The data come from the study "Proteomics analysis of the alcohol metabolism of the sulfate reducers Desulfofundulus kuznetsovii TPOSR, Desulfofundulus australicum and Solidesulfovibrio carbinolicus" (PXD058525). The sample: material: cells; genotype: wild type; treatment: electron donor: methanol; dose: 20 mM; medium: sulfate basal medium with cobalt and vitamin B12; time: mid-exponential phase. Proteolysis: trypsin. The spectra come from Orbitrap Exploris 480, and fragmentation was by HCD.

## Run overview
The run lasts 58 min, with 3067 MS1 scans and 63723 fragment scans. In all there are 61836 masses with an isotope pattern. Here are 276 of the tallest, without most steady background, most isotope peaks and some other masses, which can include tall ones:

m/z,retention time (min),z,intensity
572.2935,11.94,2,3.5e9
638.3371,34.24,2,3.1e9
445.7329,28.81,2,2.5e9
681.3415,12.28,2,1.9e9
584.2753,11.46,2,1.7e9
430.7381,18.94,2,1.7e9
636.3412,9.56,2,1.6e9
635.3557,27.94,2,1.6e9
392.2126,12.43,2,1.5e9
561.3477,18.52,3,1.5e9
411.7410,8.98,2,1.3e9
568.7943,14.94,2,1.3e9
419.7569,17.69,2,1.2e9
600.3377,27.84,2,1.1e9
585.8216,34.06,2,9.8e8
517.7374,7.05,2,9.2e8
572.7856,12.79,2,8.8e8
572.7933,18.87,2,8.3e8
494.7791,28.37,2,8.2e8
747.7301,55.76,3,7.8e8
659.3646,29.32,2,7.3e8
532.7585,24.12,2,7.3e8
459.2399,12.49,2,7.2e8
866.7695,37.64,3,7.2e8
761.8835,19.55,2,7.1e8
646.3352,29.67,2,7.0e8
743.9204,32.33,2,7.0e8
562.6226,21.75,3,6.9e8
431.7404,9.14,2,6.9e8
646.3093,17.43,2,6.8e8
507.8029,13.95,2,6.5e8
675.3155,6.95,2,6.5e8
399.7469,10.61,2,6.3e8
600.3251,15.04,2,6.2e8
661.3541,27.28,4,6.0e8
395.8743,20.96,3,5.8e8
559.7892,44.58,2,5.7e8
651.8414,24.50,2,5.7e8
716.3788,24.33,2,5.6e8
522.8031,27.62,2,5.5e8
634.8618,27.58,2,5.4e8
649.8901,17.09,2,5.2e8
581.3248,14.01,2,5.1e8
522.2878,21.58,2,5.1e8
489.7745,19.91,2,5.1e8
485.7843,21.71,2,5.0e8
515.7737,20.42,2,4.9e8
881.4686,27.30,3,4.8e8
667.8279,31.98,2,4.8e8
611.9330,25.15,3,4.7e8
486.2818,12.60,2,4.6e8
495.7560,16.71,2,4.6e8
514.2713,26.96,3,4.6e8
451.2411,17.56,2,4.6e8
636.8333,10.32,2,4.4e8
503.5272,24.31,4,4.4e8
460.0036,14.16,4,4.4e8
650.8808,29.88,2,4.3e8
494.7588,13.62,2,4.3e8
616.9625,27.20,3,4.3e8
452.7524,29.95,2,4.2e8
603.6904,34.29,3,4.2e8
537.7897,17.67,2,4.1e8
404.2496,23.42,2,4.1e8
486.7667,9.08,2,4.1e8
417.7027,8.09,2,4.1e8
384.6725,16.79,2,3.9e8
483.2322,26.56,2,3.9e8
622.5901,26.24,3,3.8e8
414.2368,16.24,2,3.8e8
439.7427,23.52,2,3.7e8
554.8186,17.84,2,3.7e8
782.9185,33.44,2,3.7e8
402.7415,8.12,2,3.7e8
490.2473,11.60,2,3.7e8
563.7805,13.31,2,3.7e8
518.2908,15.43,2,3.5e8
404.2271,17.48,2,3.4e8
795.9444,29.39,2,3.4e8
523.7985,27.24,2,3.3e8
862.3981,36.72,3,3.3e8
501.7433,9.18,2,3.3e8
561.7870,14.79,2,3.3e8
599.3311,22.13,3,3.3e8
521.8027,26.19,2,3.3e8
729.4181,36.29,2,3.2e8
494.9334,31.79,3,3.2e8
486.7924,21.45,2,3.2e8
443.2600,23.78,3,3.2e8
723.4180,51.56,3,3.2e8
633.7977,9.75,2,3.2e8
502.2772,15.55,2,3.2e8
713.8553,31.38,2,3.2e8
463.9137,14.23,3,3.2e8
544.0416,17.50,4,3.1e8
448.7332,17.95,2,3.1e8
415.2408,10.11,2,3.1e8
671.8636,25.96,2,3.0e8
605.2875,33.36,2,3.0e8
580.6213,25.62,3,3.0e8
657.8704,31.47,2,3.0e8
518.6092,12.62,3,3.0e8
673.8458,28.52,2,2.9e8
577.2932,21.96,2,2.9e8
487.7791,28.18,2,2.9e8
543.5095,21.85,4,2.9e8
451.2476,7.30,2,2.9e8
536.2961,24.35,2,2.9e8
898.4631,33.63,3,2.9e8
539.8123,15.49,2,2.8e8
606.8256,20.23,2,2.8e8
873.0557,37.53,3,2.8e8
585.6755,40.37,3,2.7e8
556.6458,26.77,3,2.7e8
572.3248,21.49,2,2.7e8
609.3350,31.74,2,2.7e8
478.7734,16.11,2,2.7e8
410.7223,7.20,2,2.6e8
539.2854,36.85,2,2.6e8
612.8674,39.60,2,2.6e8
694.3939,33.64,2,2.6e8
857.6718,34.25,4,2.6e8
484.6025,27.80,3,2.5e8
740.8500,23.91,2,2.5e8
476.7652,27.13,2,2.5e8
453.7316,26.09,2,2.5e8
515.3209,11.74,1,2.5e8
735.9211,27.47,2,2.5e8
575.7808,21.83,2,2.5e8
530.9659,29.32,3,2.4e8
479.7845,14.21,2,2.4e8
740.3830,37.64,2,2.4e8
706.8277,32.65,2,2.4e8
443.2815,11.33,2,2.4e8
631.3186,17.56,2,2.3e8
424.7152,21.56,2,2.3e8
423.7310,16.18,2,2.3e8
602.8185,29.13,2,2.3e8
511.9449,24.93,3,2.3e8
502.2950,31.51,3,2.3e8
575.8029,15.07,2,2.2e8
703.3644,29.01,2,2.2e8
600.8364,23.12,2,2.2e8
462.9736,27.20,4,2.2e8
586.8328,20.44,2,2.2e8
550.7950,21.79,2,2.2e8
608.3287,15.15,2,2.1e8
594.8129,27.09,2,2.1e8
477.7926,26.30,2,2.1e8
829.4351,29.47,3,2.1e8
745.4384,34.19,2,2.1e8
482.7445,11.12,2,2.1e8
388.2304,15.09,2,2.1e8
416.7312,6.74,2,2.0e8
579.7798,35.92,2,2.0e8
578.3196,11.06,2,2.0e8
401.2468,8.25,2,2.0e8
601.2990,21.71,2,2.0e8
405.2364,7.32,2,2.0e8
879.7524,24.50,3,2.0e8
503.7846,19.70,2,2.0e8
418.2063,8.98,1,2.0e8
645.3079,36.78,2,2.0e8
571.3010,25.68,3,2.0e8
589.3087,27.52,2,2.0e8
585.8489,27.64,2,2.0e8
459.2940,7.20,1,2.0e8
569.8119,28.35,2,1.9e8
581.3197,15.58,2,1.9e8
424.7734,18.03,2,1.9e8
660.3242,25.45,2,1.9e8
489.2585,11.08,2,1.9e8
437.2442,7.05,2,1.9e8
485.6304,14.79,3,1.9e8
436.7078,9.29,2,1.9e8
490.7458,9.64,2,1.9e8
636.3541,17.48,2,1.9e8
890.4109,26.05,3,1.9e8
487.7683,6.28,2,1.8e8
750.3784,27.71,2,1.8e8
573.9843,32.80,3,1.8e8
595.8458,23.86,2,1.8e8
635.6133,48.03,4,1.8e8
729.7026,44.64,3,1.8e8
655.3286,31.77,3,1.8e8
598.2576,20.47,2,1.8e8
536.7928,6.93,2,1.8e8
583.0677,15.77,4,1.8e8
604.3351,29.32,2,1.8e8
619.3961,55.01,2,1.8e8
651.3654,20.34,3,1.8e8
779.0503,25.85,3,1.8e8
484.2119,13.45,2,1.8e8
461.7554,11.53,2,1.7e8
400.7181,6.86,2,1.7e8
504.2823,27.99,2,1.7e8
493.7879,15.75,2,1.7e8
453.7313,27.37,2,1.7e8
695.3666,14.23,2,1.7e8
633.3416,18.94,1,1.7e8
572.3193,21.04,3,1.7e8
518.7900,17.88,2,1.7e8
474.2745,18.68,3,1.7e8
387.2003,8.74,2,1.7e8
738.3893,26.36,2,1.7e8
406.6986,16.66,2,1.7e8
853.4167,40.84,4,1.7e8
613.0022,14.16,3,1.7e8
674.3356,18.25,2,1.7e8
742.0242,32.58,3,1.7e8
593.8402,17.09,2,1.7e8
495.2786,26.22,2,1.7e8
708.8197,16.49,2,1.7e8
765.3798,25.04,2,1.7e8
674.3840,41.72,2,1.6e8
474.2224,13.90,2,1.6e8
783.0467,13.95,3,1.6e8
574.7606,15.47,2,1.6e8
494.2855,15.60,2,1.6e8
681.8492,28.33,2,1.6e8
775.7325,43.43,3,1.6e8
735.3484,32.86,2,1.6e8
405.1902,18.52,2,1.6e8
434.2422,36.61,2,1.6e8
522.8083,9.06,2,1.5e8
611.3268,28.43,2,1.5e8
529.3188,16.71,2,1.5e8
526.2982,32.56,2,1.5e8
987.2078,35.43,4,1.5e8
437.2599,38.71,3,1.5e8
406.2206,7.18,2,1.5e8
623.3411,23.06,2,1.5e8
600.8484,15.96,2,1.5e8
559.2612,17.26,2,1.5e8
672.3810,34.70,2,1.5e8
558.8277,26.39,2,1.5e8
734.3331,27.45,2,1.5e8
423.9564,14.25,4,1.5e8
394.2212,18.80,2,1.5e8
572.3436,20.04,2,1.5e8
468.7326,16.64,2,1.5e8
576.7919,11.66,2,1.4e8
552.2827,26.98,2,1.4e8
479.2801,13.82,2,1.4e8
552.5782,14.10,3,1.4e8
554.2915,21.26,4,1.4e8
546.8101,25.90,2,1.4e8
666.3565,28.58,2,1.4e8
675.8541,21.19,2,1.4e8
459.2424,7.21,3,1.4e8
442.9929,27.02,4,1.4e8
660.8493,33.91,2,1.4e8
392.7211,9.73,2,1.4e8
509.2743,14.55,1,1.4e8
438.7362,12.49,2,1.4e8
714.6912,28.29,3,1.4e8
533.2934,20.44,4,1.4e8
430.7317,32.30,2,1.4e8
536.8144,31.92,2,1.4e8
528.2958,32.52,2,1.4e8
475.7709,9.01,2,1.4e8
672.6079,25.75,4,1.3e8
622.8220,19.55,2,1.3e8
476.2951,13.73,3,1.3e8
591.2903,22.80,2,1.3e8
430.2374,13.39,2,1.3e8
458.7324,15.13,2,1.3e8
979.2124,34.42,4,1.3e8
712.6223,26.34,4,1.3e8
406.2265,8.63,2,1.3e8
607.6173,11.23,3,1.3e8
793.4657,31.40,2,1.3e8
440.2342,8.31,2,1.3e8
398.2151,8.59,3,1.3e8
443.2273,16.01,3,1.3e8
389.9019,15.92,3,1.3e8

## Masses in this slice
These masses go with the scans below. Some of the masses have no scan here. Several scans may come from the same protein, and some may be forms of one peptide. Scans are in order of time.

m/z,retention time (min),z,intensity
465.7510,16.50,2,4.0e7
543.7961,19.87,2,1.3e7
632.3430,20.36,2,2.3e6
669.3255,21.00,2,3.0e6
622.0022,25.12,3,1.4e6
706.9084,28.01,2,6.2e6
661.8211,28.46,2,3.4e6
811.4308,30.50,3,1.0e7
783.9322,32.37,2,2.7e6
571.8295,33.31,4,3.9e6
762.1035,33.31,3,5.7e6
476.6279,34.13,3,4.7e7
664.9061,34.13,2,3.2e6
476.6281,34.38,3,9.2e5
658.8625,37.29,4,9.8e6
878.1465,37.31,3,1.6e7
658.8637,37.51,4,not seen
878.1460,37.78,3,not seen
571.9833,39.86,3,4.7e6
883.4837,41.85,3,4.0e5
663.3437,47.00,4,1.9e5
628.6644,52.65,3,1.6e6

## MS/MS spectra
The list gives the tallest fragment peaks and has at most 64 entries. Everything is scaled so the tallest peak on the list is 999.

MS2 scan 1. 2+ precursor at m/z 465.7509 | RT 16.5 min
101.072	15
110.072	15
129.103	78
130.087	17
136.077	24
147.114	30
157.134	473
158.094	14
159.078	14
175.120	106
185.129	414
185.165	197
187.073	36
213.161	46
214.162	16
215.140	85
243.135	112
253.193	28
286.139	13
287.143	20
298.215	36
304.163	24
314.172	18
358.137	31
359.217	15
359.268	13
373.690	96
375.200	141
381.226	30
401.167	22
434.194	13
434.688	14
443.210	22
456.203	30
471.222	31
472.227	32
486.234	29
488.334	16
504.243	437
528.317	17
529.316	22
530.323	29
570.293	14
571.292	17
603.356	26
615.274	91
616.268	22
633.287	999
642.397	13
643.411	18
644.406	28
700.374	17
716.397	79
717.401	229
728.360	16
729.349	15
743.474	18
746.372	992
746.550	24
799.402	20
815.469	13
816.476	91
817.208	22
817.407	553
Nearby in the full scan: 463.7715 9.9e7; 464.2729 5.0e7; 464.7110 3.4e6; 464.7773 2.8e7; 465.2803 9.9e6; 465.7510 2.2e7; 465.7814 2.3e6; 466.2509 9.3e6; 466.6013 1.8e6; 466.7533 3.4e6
Sequences that fit: {"LAIEEAER": "99%"}
Peak assignments: y5 (633.287), y6 (746.372), y7 (817.407), a2 (157.134), y4 (504.243), b2 (185.129), y3 (375.200), internal IE (243.135), y1 (175.120), y6++ (373.690), y5-H2O (615.274), internal IE-CO (215.140), b3 (298.215), y4-H2O (486.234), y2 (304.163), y7-H2O (799.402), internal AIE (314.172), y6-H2O (728.360), y6-NH3 (729.349), y1-NH3 (158.094)

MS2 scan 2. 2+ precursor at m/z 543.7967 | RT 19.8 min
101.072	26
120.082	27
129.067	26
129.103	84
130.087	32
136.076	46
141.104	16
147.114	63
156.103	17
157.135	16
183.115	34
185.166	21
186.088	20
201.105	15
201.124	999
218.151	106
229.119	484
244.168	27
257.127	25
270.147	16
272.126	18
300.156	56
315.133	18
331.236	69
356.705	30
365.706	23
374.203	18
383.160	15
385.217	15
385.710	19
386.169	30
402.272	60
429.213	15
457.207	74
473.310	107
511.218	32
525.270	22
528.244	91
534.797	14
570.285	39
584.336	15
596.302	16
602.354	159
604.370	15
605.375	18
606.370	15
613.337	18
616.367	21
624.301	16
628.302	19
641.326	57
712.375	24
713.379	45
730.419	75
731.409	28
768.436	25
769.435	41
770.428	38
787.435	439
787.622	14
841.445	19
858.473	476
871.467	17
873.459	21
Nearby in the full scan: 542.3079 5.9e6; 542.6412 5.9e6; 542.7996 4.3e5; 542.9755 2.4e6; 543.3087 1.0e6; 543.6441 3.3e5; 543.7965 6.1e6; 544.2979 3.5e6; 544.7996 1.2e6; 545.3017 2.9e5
Sequences that fit: {"DLAGQEAAIAK": "99%"}
Peak assignments: a2 (201.124), b2 (229.119), y9 (858.473), y8 (787.435), y6 (602.354), y5 (473.310), y2 (218.151), y1-H2O (129.103), y7 (730.419), y3 (331.236), y1 (147.114), y4 (402.272), b3 (300.156), y1-NH3 (130.087), y7-H2O++ (356.705), internal AGQE (386.169), internal AG (129.067), immonium Q (101.072), internal AGQ (257.127), y7++ (365.706), internal GQ (186.088), y8-NH3++ (385.710), y9-NH3 (841.445), internal EAA (272.126), internal GQE (315.133), y8-H2O++ (385.217)

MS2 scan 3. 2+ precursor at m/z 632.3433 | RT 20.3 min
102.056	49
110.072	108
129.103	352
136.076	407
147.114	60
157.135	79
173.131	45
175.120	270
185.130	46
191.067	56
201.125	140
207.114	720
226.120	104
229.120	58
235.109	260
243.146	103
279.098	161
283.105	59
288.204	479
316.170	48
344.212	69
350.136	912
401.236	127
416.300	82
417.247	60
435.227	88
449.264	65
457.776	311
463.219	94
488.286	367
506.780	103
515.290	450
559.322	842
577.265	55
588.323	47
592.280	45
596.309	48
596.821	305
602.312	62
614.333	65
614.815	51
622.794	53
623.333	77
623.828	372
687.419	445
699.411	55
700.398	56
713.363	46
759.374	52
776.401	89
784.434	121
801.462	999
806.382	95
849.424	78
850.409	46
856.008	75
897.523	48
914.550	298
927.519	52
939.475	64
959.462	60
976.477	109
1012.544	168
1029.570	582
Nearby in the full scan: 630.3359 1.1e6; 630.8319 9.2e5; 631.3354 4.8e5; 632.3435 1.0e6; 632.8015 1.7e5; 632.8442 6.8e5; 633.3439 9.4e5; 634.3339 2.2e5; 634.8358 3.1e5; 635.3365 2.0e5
Sequences that fit: {"AYDLNKAAELR": "99%"}
Peak assignments: y7 (801.462), b3 (350.136), y5 (559.322), a2 (207.114), y9 (1029.570), y2 (288.204), y9++ (515.290), y6 (687.419), immonium Y (136.076), parent-NH3++ (623.828), y4 (488.286), y8++ (457.776), y10++ (596.821), y8 (914.550), y1 (175.120), b2 (235.109), y9-NH3 (1012.544), internal YD (279.098), internal DL-CO (201.125), y7++ (401.236), y7-NH3 (784.434), b9 (976.477), internal NK (243.146), y9-NH3++ (506.780), b4 (463.219), b7 (776.401), a4 (435.227), parent-H2O++ (623.333), y6++ (344.212), y8-NH3++ (449.264), y3 (417.247), internal DL (229.120), b5 (577.265), b7-NH3 (759.374), immonium E (102.056), y8-NH3 (897.523)

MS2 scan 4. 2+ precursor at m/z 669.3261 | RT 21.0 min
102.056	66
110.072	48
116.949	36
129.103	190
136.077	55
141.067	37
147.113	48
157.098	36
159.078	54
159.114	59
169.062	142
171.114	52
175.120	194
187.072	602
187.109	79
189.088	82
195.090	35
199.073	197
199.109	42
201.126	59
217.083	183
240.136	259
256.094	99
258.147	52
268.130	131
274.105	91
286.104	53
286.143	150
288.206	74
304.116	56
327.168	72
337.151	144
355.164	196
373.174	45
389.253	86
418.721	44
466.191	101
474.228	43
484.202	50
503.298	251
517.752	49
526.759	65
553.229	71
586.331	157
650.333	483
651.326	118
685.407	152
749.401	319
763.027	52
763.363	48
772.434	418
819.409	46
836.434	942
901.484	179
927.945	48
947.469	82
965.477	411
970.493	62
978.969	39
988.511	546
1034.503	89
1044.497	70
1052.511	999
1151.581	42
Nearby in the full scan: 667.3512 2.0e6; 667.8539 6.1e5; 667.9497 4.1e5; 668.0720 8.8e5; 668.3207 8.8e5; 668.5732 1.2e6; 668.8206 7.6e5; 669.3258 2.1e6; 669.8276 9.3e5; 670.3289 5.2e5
Sequences that fit: {"EGVSESVM(ox)NTLR": "99%"}
Peak assignments: y9 (1052.511), y7 (836.434), b2 (187.072), y9-CH4SO (988.511), y5 (650.333), y7-CH4SO (772.434), y8 (965.477), y6 (749.401), y4 (503.298), internal SE-H2O (199.073), b4-H2O (355.164), y1 (175.120), internal GV-CO (129.103), internal SE (217.083), y8-CH4SO (901.484), y5-CH4SO (586.331), y6-CH4SO (685.407), b3 (286.143), b2-H2O (169.062), b3-H2O (268.130), y9-H2O (1034.503), y3 (389.253), y8-H2O (947.469), internal SE-CO (189.088), internal VS (187.109), y2 (288.206), a1 (102.056), y9++ (526.759), internal VS-CO (159.114), internal SES (304.116), a2 (159.078), internal SES-H2O (286.104), a3 (258.147), b5-H2O (484.202), y9-H2O++ (517.752), y7-NH3 (819.409), b4 (373.174), y7++ (418.721), y10 (1151.581), internal GV (157.098)

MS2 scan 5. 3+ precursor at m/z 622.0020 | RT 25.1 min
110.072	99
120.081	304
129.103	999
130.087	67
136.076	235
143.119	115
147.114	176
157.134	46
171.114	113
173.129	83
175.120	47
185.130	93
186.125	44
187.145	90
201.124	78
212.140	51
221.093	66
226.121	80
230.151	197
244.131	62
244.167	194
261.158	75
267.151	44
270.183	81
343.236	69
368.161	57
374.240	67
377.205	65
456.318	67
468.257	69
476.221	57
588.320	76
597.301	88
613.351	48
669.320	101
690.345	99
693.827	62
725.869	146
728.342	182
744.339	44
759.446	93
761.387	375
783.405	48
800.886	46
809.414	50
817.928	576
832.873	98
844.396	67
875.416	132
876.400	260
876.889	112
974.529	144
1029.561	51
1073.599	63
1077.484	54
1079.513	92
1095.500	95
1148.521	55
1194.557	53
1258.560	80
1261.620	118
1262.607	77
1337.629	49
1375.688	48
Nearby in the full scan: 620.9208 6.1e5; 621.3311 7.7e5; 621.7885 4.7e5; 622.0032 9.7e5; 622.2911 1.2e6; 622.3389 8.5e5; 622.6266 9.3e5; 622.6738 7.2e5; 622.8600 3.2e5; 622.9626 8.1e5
Sequences that fit: {"TKLAIEEAERAYDLNK": "90%"}
Peak assignments: y1-H2O (129.103), y14++ (817.928), y13++ (761.387), immonium Y (136.076), b2 (230.151), y1 (147.114), y12++ (725.869), y11++ (669.320), y15+++ (588.320), y2 (261.158), b3 (343.236), y3 (374.240), y1-NH3 (130.087), y2-NH3 (244.131), b2-H2O (212.140), y14-NH3++ (809.414), y11 (1337.629)
Likely also present: ISYDKYGFFM(ox)ESHPK/3 at m/z 622.29, with b2 (201.124), y2 (244.167), y4 (468.257), y5 (597.301), y6 (744.339), y9 (1095.500), y10 (1258.560)

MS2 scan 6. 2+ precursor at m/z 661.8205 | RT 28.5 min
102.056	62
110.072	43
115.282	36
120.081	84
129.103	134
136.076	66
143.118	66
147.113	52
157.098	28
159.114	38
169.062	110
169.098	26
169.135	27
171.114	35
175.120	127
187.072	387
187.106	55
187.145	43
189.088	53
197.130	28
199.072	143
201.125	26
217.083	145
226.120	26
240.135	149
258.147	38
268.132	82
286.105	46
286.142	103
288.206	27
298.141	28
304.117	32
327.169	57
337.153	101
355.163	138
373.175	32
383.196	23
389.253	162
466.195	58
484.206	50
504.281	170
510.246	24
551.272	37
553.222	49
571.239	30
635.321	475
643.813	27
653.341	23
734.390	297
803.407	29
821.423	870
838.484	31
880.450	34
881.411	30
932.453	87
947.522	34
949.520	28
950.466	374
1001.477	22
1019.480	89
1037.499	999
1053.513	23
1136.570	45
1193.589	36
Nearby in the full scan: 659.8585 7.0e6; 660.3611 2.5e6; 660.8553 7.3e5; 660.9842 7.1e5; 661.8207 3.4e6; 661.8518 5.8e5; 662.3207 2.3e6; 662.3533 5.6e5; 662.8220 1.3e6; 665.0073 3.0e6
Relative to scan 4, the neutral mass is about 15.01 Da lighter. The peaks in common include that scan's b2, b3, b4, y1, y2 and y3. Shifted by that mass: that scan's y5 to 635.321, y6 to 734.390, y7 to 821.423, y8 to 950.466, y9 to 1037.499.
Sequences that fit: {"EGVSESVMN(deam)TLR": "99%"}
Peak assignments: y9 (1037.499), y7 (821.423), y5 (635.321), b2 (187.072), y8 (950.466), y6 (734.390), y4 (504.281), y3 (389.253), internal SE (217.083), internal SE-H2O (199.072), b4-H2O (355.163), internal GV-CO (129.103), y1 (175.120), b2-H2O (169.062), b3 (286.142), y9-H2O (1019.480), y8-H2O (932.453), b3-H2O (268.132), a1 (102.056), internal SE-CO (189.088), b5-H2O (484.206), internal SES-H2O (286.105), y10 (1136.570), a3 (258.147), y11 (1193.589), internal SES (304.117), b4 (373.175), b6-H2O (571.239), y7-H2O (803.407), internal GV (157.098), y2 (288.206), y9-H2O++ (510.246)

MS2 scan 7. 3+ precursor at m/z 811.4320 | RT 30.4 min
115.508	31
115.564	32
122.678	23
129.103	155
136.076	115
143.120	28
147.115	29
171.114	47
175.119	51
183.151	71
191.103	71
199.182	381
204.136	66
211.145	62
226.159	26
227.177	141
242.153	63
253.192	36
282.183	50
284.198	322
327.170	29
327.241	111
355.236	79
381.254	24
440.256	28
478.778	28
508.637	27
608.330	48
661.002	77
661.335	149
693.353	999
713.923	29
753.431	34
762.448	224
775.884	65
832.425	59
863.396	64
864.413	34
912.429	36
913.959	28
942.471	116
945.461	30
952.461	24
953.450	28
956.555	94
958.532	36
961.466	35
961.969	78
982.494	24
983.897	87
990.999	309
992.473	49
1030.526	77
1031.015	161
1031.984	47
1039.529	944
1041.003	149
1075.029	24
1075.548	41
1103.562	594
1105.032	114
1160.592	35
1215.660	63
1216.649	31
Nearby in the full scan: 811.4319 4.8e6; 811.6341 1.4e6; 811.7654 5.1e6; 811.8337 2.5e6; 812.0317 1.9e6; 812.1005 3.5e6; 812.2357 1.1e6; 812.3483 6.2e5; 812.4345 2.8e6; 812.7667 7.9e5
Sequences that fit: {"LIGAPPGYIGYDEGGQLTEAVRR": "90%"}
Peak assignments: y19++ (1039.529), y21++ (1103.562), a2 (199.182), b3 (284.198), y18++ (990.999), y19-NH3++ (1031.015), b2 (227.177), y17++ (942.471), immonium Y (136.076), a4 (327.241), b4 (355.236), y19-H2O++ (1030.526), y14++ (775.884), internal QL (242.153), y11 (1215.660), y15++ (832.425), y1 (175.119), y11++ (608.330), internal IG (171.114), y16++ (913.959), internal IG-CO (143.120), y18-NH3++ (982.494), y20++ (1075.029)

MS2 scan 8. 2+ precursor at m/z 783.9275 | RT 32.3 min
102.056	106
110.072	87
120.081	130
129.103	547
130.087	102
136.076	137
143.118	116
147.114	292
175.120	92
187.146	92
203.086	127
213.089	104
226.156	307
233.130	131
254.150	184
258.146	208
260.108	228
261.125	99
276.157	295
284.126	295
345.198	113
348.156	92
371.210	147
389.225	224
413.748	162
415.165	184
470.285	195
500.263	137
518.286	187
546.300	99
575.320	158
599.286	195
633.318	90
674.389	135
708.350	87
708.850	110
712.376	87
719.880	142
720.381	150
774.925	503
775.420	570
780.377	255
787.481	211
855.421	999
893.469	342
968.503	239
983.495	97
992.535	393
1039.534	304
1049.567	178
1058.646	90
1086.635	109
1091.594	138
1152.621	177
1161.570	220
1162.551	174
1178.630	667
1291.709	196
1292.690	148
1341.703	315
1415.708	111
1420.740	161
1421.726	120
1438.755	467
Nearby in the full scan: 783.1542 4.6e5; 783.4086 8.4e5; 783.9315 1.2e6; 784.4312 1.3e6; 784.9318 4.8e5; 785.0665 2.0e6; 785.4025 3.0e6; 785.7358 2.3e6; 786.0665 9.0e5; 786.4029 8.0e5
Sequences that fit: {"KPYSVVLFDEIEK": "99%"}
Peak assignments: b10 (1178.630), parent-NH3++ (775.420), y1-H2O (129.103), parent-H2O++ (774.925), y12 (1438.755), y8 (992.535), y7 (893.469), y11 (1341.703), b2 (226.156), y2 (276.157), y1 (147.114), y6 (780.377), b3 (389.225), b10-NH3 (1161.570), b7 (787.481), y2-H2O (258.146), b11 (1291.709), y4 (518.286), b9 (1049.567), b12 (1420.740), b5 (575.320), y12++ M+1 (720.381), b3-H2O (371.210), y12++ (719.880), y9 (1091.594), immonium Y (136.076), b6 (674.389), internal PY-CO (233.130), immonium F (120.081), y12-NH3 (1421.726), immonium E (102.056), y1-NH3 (130.087), internal PY (261.125), y9++ (546.300), internal PYS (348.156), y5 (633.318)

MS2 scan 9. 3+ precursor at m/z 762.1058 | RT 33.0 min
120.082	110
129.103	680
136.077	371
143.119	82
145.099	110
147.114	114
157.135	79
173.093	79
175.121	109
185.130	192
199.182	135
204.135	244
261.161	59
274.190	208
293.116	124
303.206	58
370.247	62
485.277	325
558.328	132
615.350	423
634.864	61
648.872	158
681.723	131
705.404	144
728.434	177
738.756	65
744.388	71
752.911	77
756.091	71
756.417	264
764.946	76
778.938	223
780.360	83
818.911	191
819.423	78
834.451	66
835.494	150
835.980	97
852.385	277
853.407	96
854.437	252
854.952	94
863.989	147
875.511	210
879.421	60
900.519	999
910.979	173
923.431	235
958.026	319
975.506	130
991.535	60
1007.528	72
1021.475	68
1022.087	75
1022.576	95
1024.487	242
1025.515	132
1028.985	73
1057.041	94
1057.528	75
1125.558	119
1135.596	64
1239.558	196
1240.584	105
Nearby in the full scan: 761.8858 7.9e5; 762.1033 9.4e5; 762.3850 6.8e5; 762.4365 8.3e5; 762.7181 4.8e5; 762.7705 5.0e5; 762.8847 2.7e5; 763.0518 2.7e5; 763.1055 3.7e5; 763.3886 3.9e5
Sequences that fit: {"AGLKDPGRPIGSFIFLGPTGVGK": "90%"}
Peak assignments: y18++ (900.519), y1-H2O (129.103), y7 (615.350), b5 (485.277), y19++ (958.026), parent-NH3+++ (756.417), y2 (204.135), b15++ (778.938), y9 (875.511), y8 (728.434), b17++ (863.989), b14++ (705.404), y6 (558.328), y20+++ (681.723), y1 (147.114), immonium F (120.082), y20++ (1022.087), parent-H2O+++ (756.091), b4 (370.247), internal FI (261.161), y3 (303.206)

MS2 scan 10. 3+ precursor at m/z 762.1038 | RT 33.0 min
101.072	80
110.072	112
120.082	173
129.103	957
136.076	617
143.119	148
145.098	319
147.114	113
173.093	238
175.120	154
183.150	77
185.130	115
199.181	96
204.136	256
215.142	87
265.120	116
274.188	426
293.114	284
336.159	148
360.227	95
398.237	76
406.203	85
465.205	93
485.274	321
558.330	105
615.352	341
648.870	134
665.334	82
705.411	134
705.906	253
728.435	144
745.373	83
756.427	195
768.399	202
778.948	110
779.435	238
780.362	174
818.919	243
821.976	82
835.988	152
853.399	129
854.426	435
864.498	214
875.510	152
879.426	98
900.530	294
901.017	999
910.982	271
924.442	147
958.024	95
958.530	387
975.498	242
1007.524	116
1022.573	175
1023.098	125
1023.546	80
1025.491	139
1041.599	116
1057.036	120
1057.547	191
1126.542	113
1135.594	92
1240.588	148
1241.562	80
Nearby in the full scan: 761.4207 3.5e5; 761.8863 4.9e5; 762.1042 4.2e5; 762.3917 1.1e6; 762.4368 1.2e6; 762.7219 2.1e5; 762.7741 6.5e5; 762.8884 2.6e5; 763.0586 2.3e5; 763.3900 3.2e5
Same precursor as scan 9 and at about the same time. Shared peaks include that scan's y1, y2, y6, y7, y8, y9, y18++ and y19++.
Sequences that fit: {"AGLKDPGRPIGSFIFLGPTGVGK": "90%"}
Peak assignments: y1-H2O (129.103), y7 (615.352), b5 (485.274), y18++ (900.530), y2 (204.136), parent-NH3+++ (756.427), immonium F (120.082), y9 (875.510), y8 (728.435), b13++ (648.870), b14++ (705.411), y1 (147.114), b15++ (778.948), y6 (558.330), y4 (360.227), y19++ (958.024), a2 (101.072), b8++ (398.237)
Likely also present: TAYELATGETLQKVDFEDVR/3 at m/z 762.38, with b2 (173.093), y1 (175.120), y2 (274.188), b3 (336.159), b4 (465.205), y5 (665.334), y6 (780.362), y7 (879.426), y8 (1007.524)

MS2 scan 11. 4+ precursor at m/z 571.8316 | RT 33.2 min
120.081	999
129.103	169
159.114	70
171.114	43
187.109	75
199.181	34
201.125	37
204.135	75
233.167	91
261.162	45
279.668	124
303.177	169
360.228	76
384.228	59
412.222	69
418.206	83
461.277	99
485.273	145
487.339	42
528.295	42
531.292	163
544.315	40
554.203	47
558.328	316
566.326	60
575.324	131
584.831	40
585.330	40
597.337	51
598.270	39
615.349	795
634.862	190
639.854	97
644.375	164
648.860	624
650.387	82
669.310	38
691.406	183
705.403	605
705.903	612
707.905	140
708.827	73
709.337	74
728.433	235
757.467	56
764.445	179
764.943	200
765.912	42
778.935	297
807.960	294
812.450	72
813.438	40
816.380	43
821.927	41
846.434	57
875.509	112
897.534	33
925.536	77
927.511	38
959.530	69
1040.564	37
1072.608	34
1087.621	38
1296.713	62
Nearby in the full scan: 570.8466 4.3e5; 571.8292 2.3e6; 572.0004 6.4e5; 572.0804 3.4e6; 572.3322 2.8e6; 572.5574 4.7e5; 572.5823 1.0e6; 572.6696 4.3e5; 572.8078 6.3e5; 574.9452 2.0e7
The same neutral mass as scan 9, in a different charge state and at about the same time. Recurring here: that scan's b5, b14++, b15++, y2, y6, y7, y8 and y9.
Sequences that fit: {"AGLKDPGRPIGSFIFLGPTGVGK": "90%"}
Peak assignments: immonium F (120.081), y7 (615.349), b13++ (648.860), b14++ M+1 (705.903), b14++ (705.403), y6 (558.328), b15++ (778.935), y8 (728.433), y1-H2O (129.103), b5 (485.273), b12++ (575.324), y6++ (279.668), y9 (875.509), y5 (461.277), b13-H2O++ (639.854), internal FI-CO (233.167), y4 (360.228), y2 (204.135), y2-NH3 (187.109), internal PTGVG (412.222), b13 (1296.713), b12-H2O++ (566.326), y7-H2O (597.337), internal FI (261.162), internal GL (171.114)
Likely also present: MTDHIAFSADKQALLLLDQR/4 at m/z 572.30, with y2 (303.177), y3 (418.206), y4 (531.292), b5 (598.270), y5 (644.375), b6 (669.310), b7 (816.380)

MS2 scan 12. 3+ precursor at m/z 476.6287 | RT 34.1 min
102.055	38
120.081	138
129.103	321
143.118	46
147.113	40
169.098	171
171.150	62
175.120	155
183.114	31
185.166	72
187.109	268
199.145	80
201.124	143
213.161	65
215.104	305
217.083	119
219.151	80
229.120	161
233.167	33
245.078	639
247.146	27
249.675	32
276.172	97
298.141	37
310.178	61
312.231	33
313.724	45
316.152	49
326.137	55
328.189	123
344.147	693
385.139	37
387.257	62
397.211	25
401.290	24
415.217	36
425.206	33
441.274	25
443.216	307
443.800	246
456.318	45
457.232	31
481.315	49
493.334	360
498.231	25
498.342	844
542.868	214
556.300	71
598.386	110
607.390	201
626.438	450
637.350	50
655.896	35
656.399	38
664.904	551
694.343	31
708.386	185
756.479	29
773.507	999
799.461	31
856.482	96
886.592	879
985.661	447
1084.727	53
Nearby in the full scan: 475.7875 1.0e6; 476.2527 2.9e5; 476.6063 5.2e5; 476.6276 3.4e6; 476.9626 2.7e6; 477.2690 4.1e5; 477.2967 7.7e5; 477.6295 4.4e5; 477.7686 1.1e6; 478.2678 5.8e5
Sequences that fit: {"VDEVVLFKPLLR": "99%"}
Peak assignments: y6 (773.507), y7 (886.592), y4 (498.342), b3 (344.147), internal DE (245.078), y11++ (664.904), y5 (626.438), y8 (985.661), y8++ (493.334), b4 (443.216), b2 (215.104), a2 (187.109), y7++ (443.800), y9++ (542.868), y10++ (607.390), internal EV (229.120), y1 (175.120), internal EV-CO (201.124), immonium F (120.081), internal EVV (328.189), internal DE-CO (217.083), y10-H2O++ (598.386), internal FK (276.172), internal VV (199.145), internal VL-CO (185.166), internal VL (213.161), internal VV-CO (171.150), y6++ (387.257), internal EVV-H2O (310.178), b3-H2O (326.137), y9 (1084.727), a3 (316.152), y4-NH3 (481.315), y5++ (313.724), y11-H2O++ M+1 (656.399), immonium E (102.055), a4 (415.217), y11-H2O++ (655.896), b4-H2O (425.206), internal VVL (312.231), y4++ (249.675), y6-NH3 (756.479), internal EVVL (441.274), y3 (401.290)

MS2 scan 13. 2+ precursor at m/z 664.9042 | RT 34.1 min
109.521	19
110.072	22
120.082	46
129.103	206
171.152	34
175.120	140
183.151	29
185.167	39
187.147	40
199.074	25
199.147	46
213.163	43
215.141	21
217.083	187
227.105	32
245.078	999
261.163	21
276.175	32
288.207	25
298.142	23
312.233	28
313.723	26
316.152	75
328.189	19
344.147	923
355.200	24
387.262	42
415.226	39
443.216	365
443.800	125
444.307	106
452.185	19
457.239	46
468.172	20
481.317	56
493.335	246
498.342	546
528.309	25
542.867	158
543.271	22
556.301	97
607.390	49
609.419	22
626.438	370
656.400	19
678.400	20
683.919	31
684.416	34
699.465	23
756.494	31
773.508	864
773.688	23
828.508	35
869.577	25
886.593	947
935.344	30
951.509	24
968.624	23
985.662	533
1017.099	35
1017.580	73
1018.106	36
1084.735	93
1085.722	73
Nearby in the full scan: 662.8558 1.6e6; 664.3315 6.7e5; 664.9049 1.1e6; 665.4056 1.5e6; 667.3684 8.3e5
Compared with scan 12, this peptide measures about 99.07 Da lighter. The two peak together, so the shorter may have broken off the longer in the ion source. The peaks in common include scan 12's y6++, y7, y7++, y8, y8++, y9, y9++ and y10++. Shifted by that mass: scan 12's b3 to 245.078 (b2 here), b4 to 344.147 (b3 here).
Sequences that fit: {"DEVVLFKPLLR": "99%"}
Peak assignments: b2 (245.078), y7 (886.593), b3 (344.147), y6 (773.508), y4 (498.342), y8 (985.662), y5 (626.438), b4 (443.216), y8++ (493.335), a2 (217.083), y9++ (542.867), y1 (175.120), y7++ (443.800), b5 (556.301), y9 (1084.735), a3 (316.152), y4-NH3 (481.317), y10++ (607.390), internal VV (199.147), immonium F (120.082), internal VL (213.163), y6++ (387.262), internal VL-CO (185.167), internal VV-CO (171.152), internal FK (276.175), internal VVL (312.233), y5++ (313.723), a5 (528.309), y2 (288.207), internal LF (261.163), internal EVV (328.189)

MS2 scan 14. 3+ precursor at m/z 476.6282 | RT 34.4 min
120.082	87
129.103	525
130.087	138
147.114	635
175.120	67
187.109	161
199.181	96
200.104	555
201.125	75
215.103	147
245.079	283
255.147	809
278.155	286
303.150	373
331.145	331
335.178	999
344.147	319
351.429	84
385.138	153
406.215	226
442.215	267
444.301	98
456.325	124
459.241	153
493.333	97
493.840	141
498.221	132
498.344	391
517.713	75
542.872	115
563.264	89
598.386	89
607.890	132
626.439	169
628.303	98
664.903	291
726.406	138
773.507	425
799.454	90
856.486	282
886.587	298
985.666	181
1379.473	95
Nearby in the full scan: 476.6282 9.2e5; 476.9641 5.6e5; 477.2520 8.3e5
The same precursor as scan 12 and at about the same time. Shared peaks include scan 12's y4, y5, y6, y7, y8, y8++, y9++ and y11++.
Sequences that fit: {"VDEVVLFKPLLR": "99%"}
Peak assignments: y6 (773.507), y4 (498.344), b3 (344.147), y7 (886.587), y11++ (664.903), y8 (985.666), y5 (626.439), a2 (187.109), b2 (215.103), y9++ (542.872), y8++ (493.333), y10-H2O++ (598.386), immonium F (120.082), y1 (175.120)

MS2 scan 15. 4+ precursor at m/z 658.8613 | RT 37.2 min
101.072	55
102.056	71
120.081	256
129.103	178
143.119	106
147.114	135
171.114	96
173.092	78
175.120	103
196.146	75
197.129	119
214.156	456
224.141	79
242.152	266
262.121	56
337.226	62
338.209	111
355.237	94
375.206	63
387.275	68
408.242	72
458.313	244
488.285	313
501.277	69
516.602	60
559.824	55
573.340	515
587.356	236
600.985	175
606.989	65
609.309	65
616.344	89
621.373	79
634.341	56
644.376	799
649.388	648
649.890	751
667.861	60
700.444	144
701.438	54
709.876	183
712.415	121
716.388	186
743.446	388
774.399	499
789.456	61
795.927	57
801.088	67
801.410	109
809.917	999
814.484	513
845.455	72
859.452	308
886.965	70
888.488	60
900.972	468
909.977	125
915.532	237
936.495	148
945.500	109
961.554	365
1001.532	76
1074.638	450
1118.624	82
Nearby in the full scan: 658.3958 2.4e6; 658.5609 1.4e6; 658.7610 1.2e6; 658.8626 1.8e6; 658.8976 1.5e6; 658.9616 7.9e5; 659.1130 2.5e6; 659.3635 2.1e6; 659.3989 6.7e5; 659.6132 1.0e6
Sequences that fit: {"LGEVLHDRVVGQDEAVTAVADAVLR": "99%"}
Peak assignments: b15++ (809.917), y6 (644.376), y5 (573.340), y8 (814.484), b14++ (774.399), b17-H2O++ (900.972), y7 (743.446), b16++ (859.452), y4 (458.313), y9 (915.532), b13++ (709.876), b18-H2O++ (936.495), b17++ (909.977), b18++ (945.500), b15-NH3++ (801.410), a2 (143.119), y1 (175.120), b2 (171.114), internal TA (173.092), immonium E (102.056), y3 (387.275), b17+++ (606.989), b14+++ (516.602), b10++ (559.824), immonium Q (101.072)
Likely also present: QILFNLVGNAVK/2 at m/z 658.40, with y1 (147.114), b2 (242.152), b3 (355.237), y5 (488.285), y6 (587.356), y7 (700.444), y9 (961.554), y10 (1074.638)

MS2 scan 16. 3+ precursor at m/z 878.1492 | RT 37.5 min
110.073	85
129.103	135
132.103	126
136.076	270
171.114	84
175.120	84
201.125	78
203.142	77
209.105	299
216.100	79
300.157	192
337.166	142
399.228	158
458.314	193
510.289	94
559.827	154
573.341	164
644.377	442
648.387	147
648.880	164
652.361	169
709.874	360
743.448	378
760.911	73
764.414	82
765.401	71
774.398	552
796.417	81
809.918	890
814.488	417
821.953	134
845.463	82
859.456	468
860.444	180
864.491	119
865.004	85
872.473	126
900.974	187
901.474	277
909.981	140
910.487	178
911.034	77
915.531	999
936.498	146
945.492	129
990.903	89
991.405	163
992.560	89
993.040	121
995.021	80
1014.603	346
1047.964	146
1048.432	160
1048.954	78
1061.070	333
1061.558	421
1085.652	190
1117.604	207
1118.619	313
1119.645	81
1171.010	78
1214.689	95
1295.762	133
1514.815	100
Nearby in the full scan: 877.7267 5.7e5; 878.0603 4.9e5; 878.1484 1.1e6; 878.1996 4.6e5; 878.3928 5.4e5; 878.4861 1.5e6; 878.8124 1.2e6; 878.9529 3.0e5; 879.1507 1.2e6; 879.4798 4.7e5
The same neutral mass as scan 15, at another charge and at about the same time. Shared peaks include that scan's b18++, y1, y4, y5, y6, y7, y8 and y9.
Sequences that fit: {"LGEVLHDRVVGQDEAVTAVADAVLR": "99%"}
Peak assignments: y9 (915.531), b15++ (809.918), b14++ (774.398), b16++ (859.456), y6 (644.377), y8 (814.488), y7 (743.448), b13++ (709.874), y10 (1014.603), y20++ (1061.070), b10 (1118.619), b17-NH3++ (901.474), y21++ (1117.604), y4 (458.314), b3 (300.157), y11 (1085.652), b17-H2O++ (900.974), b17++ M+1 (910.487), b12++ (652.361), y5 (573.341), b4 (399.228), b10++ (559.827), b18-H2O++ (936.498), b17++ (909.981), b18++ (945.492), parent-NH3+++ (872.473), y15 (1514.815), y12 (1214.689), b9++ (510.289), immonium H (110.073), b2 (171.114), y1 (175.120), b7 (764.414), b19++ (995.021), internal VT (201.125), b14-H2O++ (765.401)

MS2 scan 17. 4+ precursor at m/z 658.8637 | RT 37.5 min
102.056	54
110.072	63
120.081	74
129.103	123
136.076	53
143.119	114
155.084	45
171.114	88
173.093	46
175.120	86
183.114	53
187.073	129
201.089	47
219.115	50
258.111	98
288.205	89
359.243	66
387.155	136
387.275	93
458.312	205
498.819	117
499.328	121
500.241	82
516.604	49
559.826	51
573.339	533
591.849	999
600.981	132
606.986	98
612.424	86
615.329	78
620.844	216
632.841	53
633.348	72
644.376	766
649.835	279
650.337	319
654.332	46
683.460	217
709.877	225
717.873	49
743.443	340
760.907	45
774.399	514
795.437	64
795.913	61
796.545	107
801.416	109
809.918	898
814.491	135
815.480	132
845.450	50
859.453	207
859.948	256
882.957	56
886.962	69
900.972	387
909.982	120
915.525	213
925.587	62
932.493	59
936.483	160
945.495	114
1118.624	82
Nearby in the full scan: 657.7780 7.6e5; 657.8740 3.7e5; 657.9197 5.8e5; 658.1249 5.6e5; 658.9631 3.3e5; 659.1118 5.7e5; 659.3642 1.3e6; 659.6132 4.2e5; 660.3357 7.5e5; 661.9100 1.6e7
Same neutral mass as scan 16, at another charge and at about the same time. Shared peaks include that scan's b18++, y1, y4, y5, y6, y7, y8 and y9.
Sequences that fit: {"LGEVLHDRVVGQDEAVTAVADAVLR": "99%"}
Peak assignments: b15++ (809.918), y6 (644.376), y5 (573.339), b14++ (774.399), b17-H2O++ (900.972), y7 (743.443), b16++ M+1 (859.948), b13++ (709.877), y9 (915.525), b16++ (859.453), y4 (458.312), b18-H2O++ (936.483), y8 (814.491), internal GE (187.073), b17++ (909.982), b18++ (945.495), a2 (143.119), b17+++ (606.986), internal ADA (258.111), y3 (387.275), y2 (288.205), b2 (171.114), y1 (175.120), immonium H (110.072), immonium E (102.056), b10++ (559.826), b14+++ (516.604), internal EA (201.089), internal TA (173.093), internal TA-H2O (155.084)

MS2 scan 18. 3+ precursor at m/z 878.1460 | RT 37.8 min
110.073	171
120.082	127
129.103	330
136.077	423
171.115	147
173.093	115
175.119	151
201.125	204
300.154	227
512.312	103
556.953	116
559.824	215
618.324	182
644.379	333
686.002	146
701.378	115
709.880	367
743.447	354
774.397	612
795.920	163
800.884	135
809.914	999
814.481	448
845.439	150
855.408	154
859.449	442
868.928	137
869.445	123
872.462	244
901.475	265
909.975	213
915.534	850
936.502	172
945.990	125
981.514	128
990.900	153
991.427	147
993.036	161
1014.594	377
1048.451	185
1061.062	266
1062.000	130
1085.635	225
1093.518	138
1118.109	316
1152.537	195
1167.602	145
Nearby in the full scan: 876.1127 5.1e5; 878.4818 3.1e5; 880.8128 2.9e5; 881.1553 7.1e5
Same neutral mass as scan 15, at another charge. Recurring here: that scan's b15++, b16++, b17++, y1, y6, y7, y8 and y9.
Sequences that fit: {"LGEVLHDRVVGQDEAVTAVADAVLR": "99%"}
Peak assignments: b15++ (809.914), y9 (915.534), b14++ (774.397), y8 (814.481), b16++ (859.449), y10 (1014.594), b13++ (709.880), y7 (743.447), y6 (644.379), y20++ (1061.062), b17-NH3++ (901.475), parent-NH3+++ (872.462), b3 (300.154), y11 (1085.635), b10++ (559.824), b17++ (909.975), internal VT (201.125), b18-H2O++ (936.502), immonium H (110.073), y1 (175.119), b2 (171.115), internal TA (173.093), b5 (512.312)

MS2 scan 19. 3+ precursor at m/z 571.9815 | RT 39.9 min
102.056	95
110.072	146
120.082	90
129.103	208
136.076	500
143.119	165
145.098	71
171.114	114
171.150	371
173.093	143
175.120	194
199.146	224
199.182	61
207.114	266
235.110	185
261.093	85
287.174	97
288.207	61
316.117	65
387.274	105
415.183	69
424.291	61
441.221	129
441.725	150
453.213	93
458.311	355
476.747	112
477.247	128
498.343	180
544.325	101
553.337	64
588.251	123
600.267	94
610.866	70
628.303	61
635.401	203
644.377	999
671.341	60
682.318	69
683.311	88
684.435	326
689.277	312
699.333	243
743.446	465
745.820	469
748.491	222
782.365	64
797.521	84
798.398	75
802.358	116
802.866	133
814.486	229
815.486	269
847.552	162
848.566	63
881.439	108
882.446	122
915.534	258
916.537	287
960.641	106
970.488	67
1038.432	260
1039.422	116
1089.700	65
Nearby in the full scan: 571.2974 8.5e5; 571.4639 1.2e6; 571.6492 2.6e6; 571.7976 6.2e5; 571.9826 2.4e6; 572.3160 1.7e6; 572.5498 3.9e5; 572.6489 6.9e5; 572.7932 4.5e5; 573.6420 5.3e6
Sequences that fit: {"VVGQDEAVTAVADAVLR at M+1": "99%"}
Peak assignments: y6 (644.377), y7 (743.446), a2 (171.150), y4 (458.311), y9 M+1 (916.537), y8 M+1 (815.486), y9 (915.534), b7 (699.333), y8 (814.486), b2 (199.146), y1 (175.120), b9-H2O M+1 (882.446), b9-H2O (881.439), y3 (387.274), y5++ (287.174), immonium E (102.056), b8 (798.398), internal DEAV (415.183), b7-NH3 (682.318), b10 (970.488), internal DEA (316.117), b6 (628.303), y2 (288.207), a7 (671.341)

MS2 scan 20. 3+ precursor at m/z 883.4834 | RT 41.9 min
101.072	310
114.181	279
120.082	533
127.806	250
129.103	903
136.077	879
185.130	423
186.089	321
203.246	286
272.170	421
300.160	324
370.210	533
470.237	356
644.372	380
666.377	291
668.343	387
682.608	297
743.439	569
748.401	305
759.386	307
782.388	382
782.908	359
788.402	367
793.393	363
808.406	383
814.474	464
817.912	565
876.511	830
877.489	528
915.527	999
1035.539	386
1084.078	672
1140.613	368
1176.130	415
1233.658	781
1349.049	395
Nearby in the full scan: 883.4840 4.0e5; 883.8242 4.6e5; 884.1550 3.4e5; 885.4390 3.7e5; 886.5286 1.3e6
Sequences that fit: {"LGEVLH(ox)DRVVGQDEAVTAVADAVLR": "35%"}
Peak assignments: y9 (915.527), y7 (743.439), b15++ (817.912), y8 (814.474), b9 (1035.539), b14++ (782.388), y6 (644.372), b3 (300.160), immonium Q (101.072)

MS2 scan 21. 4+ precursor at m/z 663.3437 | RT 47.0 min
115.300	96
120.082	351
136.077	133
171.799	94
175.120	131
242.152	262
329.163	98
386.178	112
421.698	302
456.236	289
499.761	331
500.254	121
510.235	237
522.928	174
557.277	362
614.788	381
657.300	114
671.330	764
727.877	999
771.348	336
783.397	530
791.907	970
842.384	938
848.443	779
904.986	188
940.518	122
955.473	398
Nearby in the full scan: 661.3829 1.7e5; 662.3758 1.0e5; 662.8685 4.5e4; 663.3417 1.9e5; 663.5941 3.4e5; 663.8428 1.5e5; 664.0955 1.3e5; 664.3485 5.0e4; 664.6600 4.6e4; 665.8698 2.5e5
Sequences that fit: {"AHSDVFNALLQILDDGRLTDSHGR": "99%"}
Peak assignments: y13++ (727.877), y14++ (791.907), b8 (842.384), y15++ (848.443), y12++ (671.330), y14-NH3++ (783.397), b9 (955.473), y11++ (614.788), y10++ (557.277), immonium F (120.082), b7 (771.348), y9++ (499.761), b8++ (421.698), y4 (456.236), internal LQ (242.152), b5 (510.235), y16++ (904.986), y1 (175.120), y17++ (940.518), b6 (657.300), b7++ (386.178)

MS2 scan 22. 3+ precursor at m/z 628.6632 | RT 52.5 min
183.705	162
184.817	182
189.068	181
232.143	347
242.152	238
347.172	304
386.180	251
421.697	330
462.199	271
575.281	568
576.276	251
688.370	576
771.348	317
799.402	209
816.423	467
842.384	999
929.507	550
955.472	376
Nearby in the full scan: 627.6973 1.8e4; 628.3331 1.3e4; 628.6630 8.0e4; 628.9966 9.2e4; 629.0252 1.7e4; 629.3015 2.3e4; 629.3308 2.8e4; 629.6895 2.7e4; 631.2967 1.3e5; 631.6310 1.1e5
Against scan 21, this peptide measures about 766.38 Da lighter. The peaks in common include scan 21's b7, b7++, b8, b8++ and b9.
Sequences that fit: {"AHSDVFNALLQILDDGR": "99%"}
Peak assignments: b8 (842.384), y6 (688.370), y5 (575.281), y8 (929.507), y7 (816.423), b9 (955.472), y2 (232.143), b8++ (421.697), b7 (771.348), y3 (347.172), y4 (462.199), b7++ (386.180), internal LQ (242.152), y7-NH3 (799.402)

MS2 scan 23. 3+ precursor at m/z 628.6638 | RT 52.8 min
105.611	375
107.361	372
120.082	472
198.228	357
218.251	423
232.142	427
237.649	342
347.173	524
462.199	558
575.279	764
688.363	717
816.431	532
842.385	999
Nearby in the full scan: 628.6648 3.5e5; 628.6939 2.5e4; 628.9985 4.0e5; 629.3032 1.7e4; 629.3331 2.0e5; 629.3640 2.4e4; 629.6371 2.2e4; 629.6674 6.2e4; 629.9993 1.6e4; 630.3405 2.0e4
The same precursor as scan 22 and at about the same time. The peaks in common include that scan's b8, y2, y3, y4, y5, y6 and y7.
Sequences that fit: {"AHSDVFNALLQILDDGR": "90%"}
Peak assignments: b8 (842.385), y5 (575.279), y6 (688.363), y4 (462.199), y7 (816.431), y3 (347.173), immonium F (120.082), y2 (232.142)

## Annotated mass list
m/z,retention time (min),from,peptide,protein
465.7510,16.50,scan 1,LAIEEAER,clpB
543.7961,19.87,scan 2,DLAGQEAAIAK,clpB
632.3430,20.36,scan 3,AYDLNKAAELR,clpB
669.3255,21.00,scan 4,EGVSESVM(ox)NTLR,clpB
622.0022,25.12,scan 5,TKLAIEEAERAYDLNK,clpB
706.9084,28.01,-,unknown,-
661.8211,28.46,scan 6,EGVSESVMN(deam)TLR,clpB
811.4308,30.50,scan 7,LIGAPPGYIGYDEGGQLTEAVRR,clpB
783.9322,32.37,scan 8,KPYSVVLFDEIEK,clpB
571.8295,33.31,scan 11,AGLKDPGRPIGSFIFLGPTGVGK,clpB
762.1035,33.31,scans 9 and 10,AGLKDPGRPIGSFIFLGPTGVGK,clpB
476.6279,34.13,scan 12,VDEVVLFKPLLR,clpB
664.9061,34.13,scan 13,DEVVLFKPLLR,clpB
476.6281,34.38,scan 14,VDEVVLFKPLLR,clpB
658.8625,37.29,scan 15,LGEVLHDRVVGQDEAVTAVADAVLR,clpB
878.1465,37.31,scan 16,LGEVLHDRVVGQDEAVTAVADAVLR,clpB
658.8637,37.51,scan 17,LGEVLHDRVVGQDEAVTAVADAVLR,clpB
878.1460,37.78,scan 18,LGEVLHDRVVGQDEAVTAVADAVLR,clpB
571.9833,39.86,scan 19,VVGQDEAVTAVADAVLR at M+1,clpB
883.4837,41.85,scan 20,LGEVLH(ox)DRVVGQDEAVTAVADAVLR (only a guess),"clpB, if the peptide is right"
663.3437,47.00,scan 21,AHSDVFNALLQILDDGRLTDSHGR,clpB
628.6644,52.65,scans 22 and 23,AHSDVFNALLQILDDGR,clpB

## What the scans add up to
- Scans 1, 2, 3, 4, 5, 6, 7, 8, 9, 10, 11, 12, 13, 14, 15, 16, 17, 18, 19, 21, 22 and 23: 14 peptides of Chaperone protein ClpB (clpB, A0A4P6HKD8, Solidesulfovibrio carbinolicus). These scans cover residues 487-507, 517-527, 570-594, 597-619, 654-713, 745-756 and 767-778 of its 866 residues. Scan 20 may belong here too.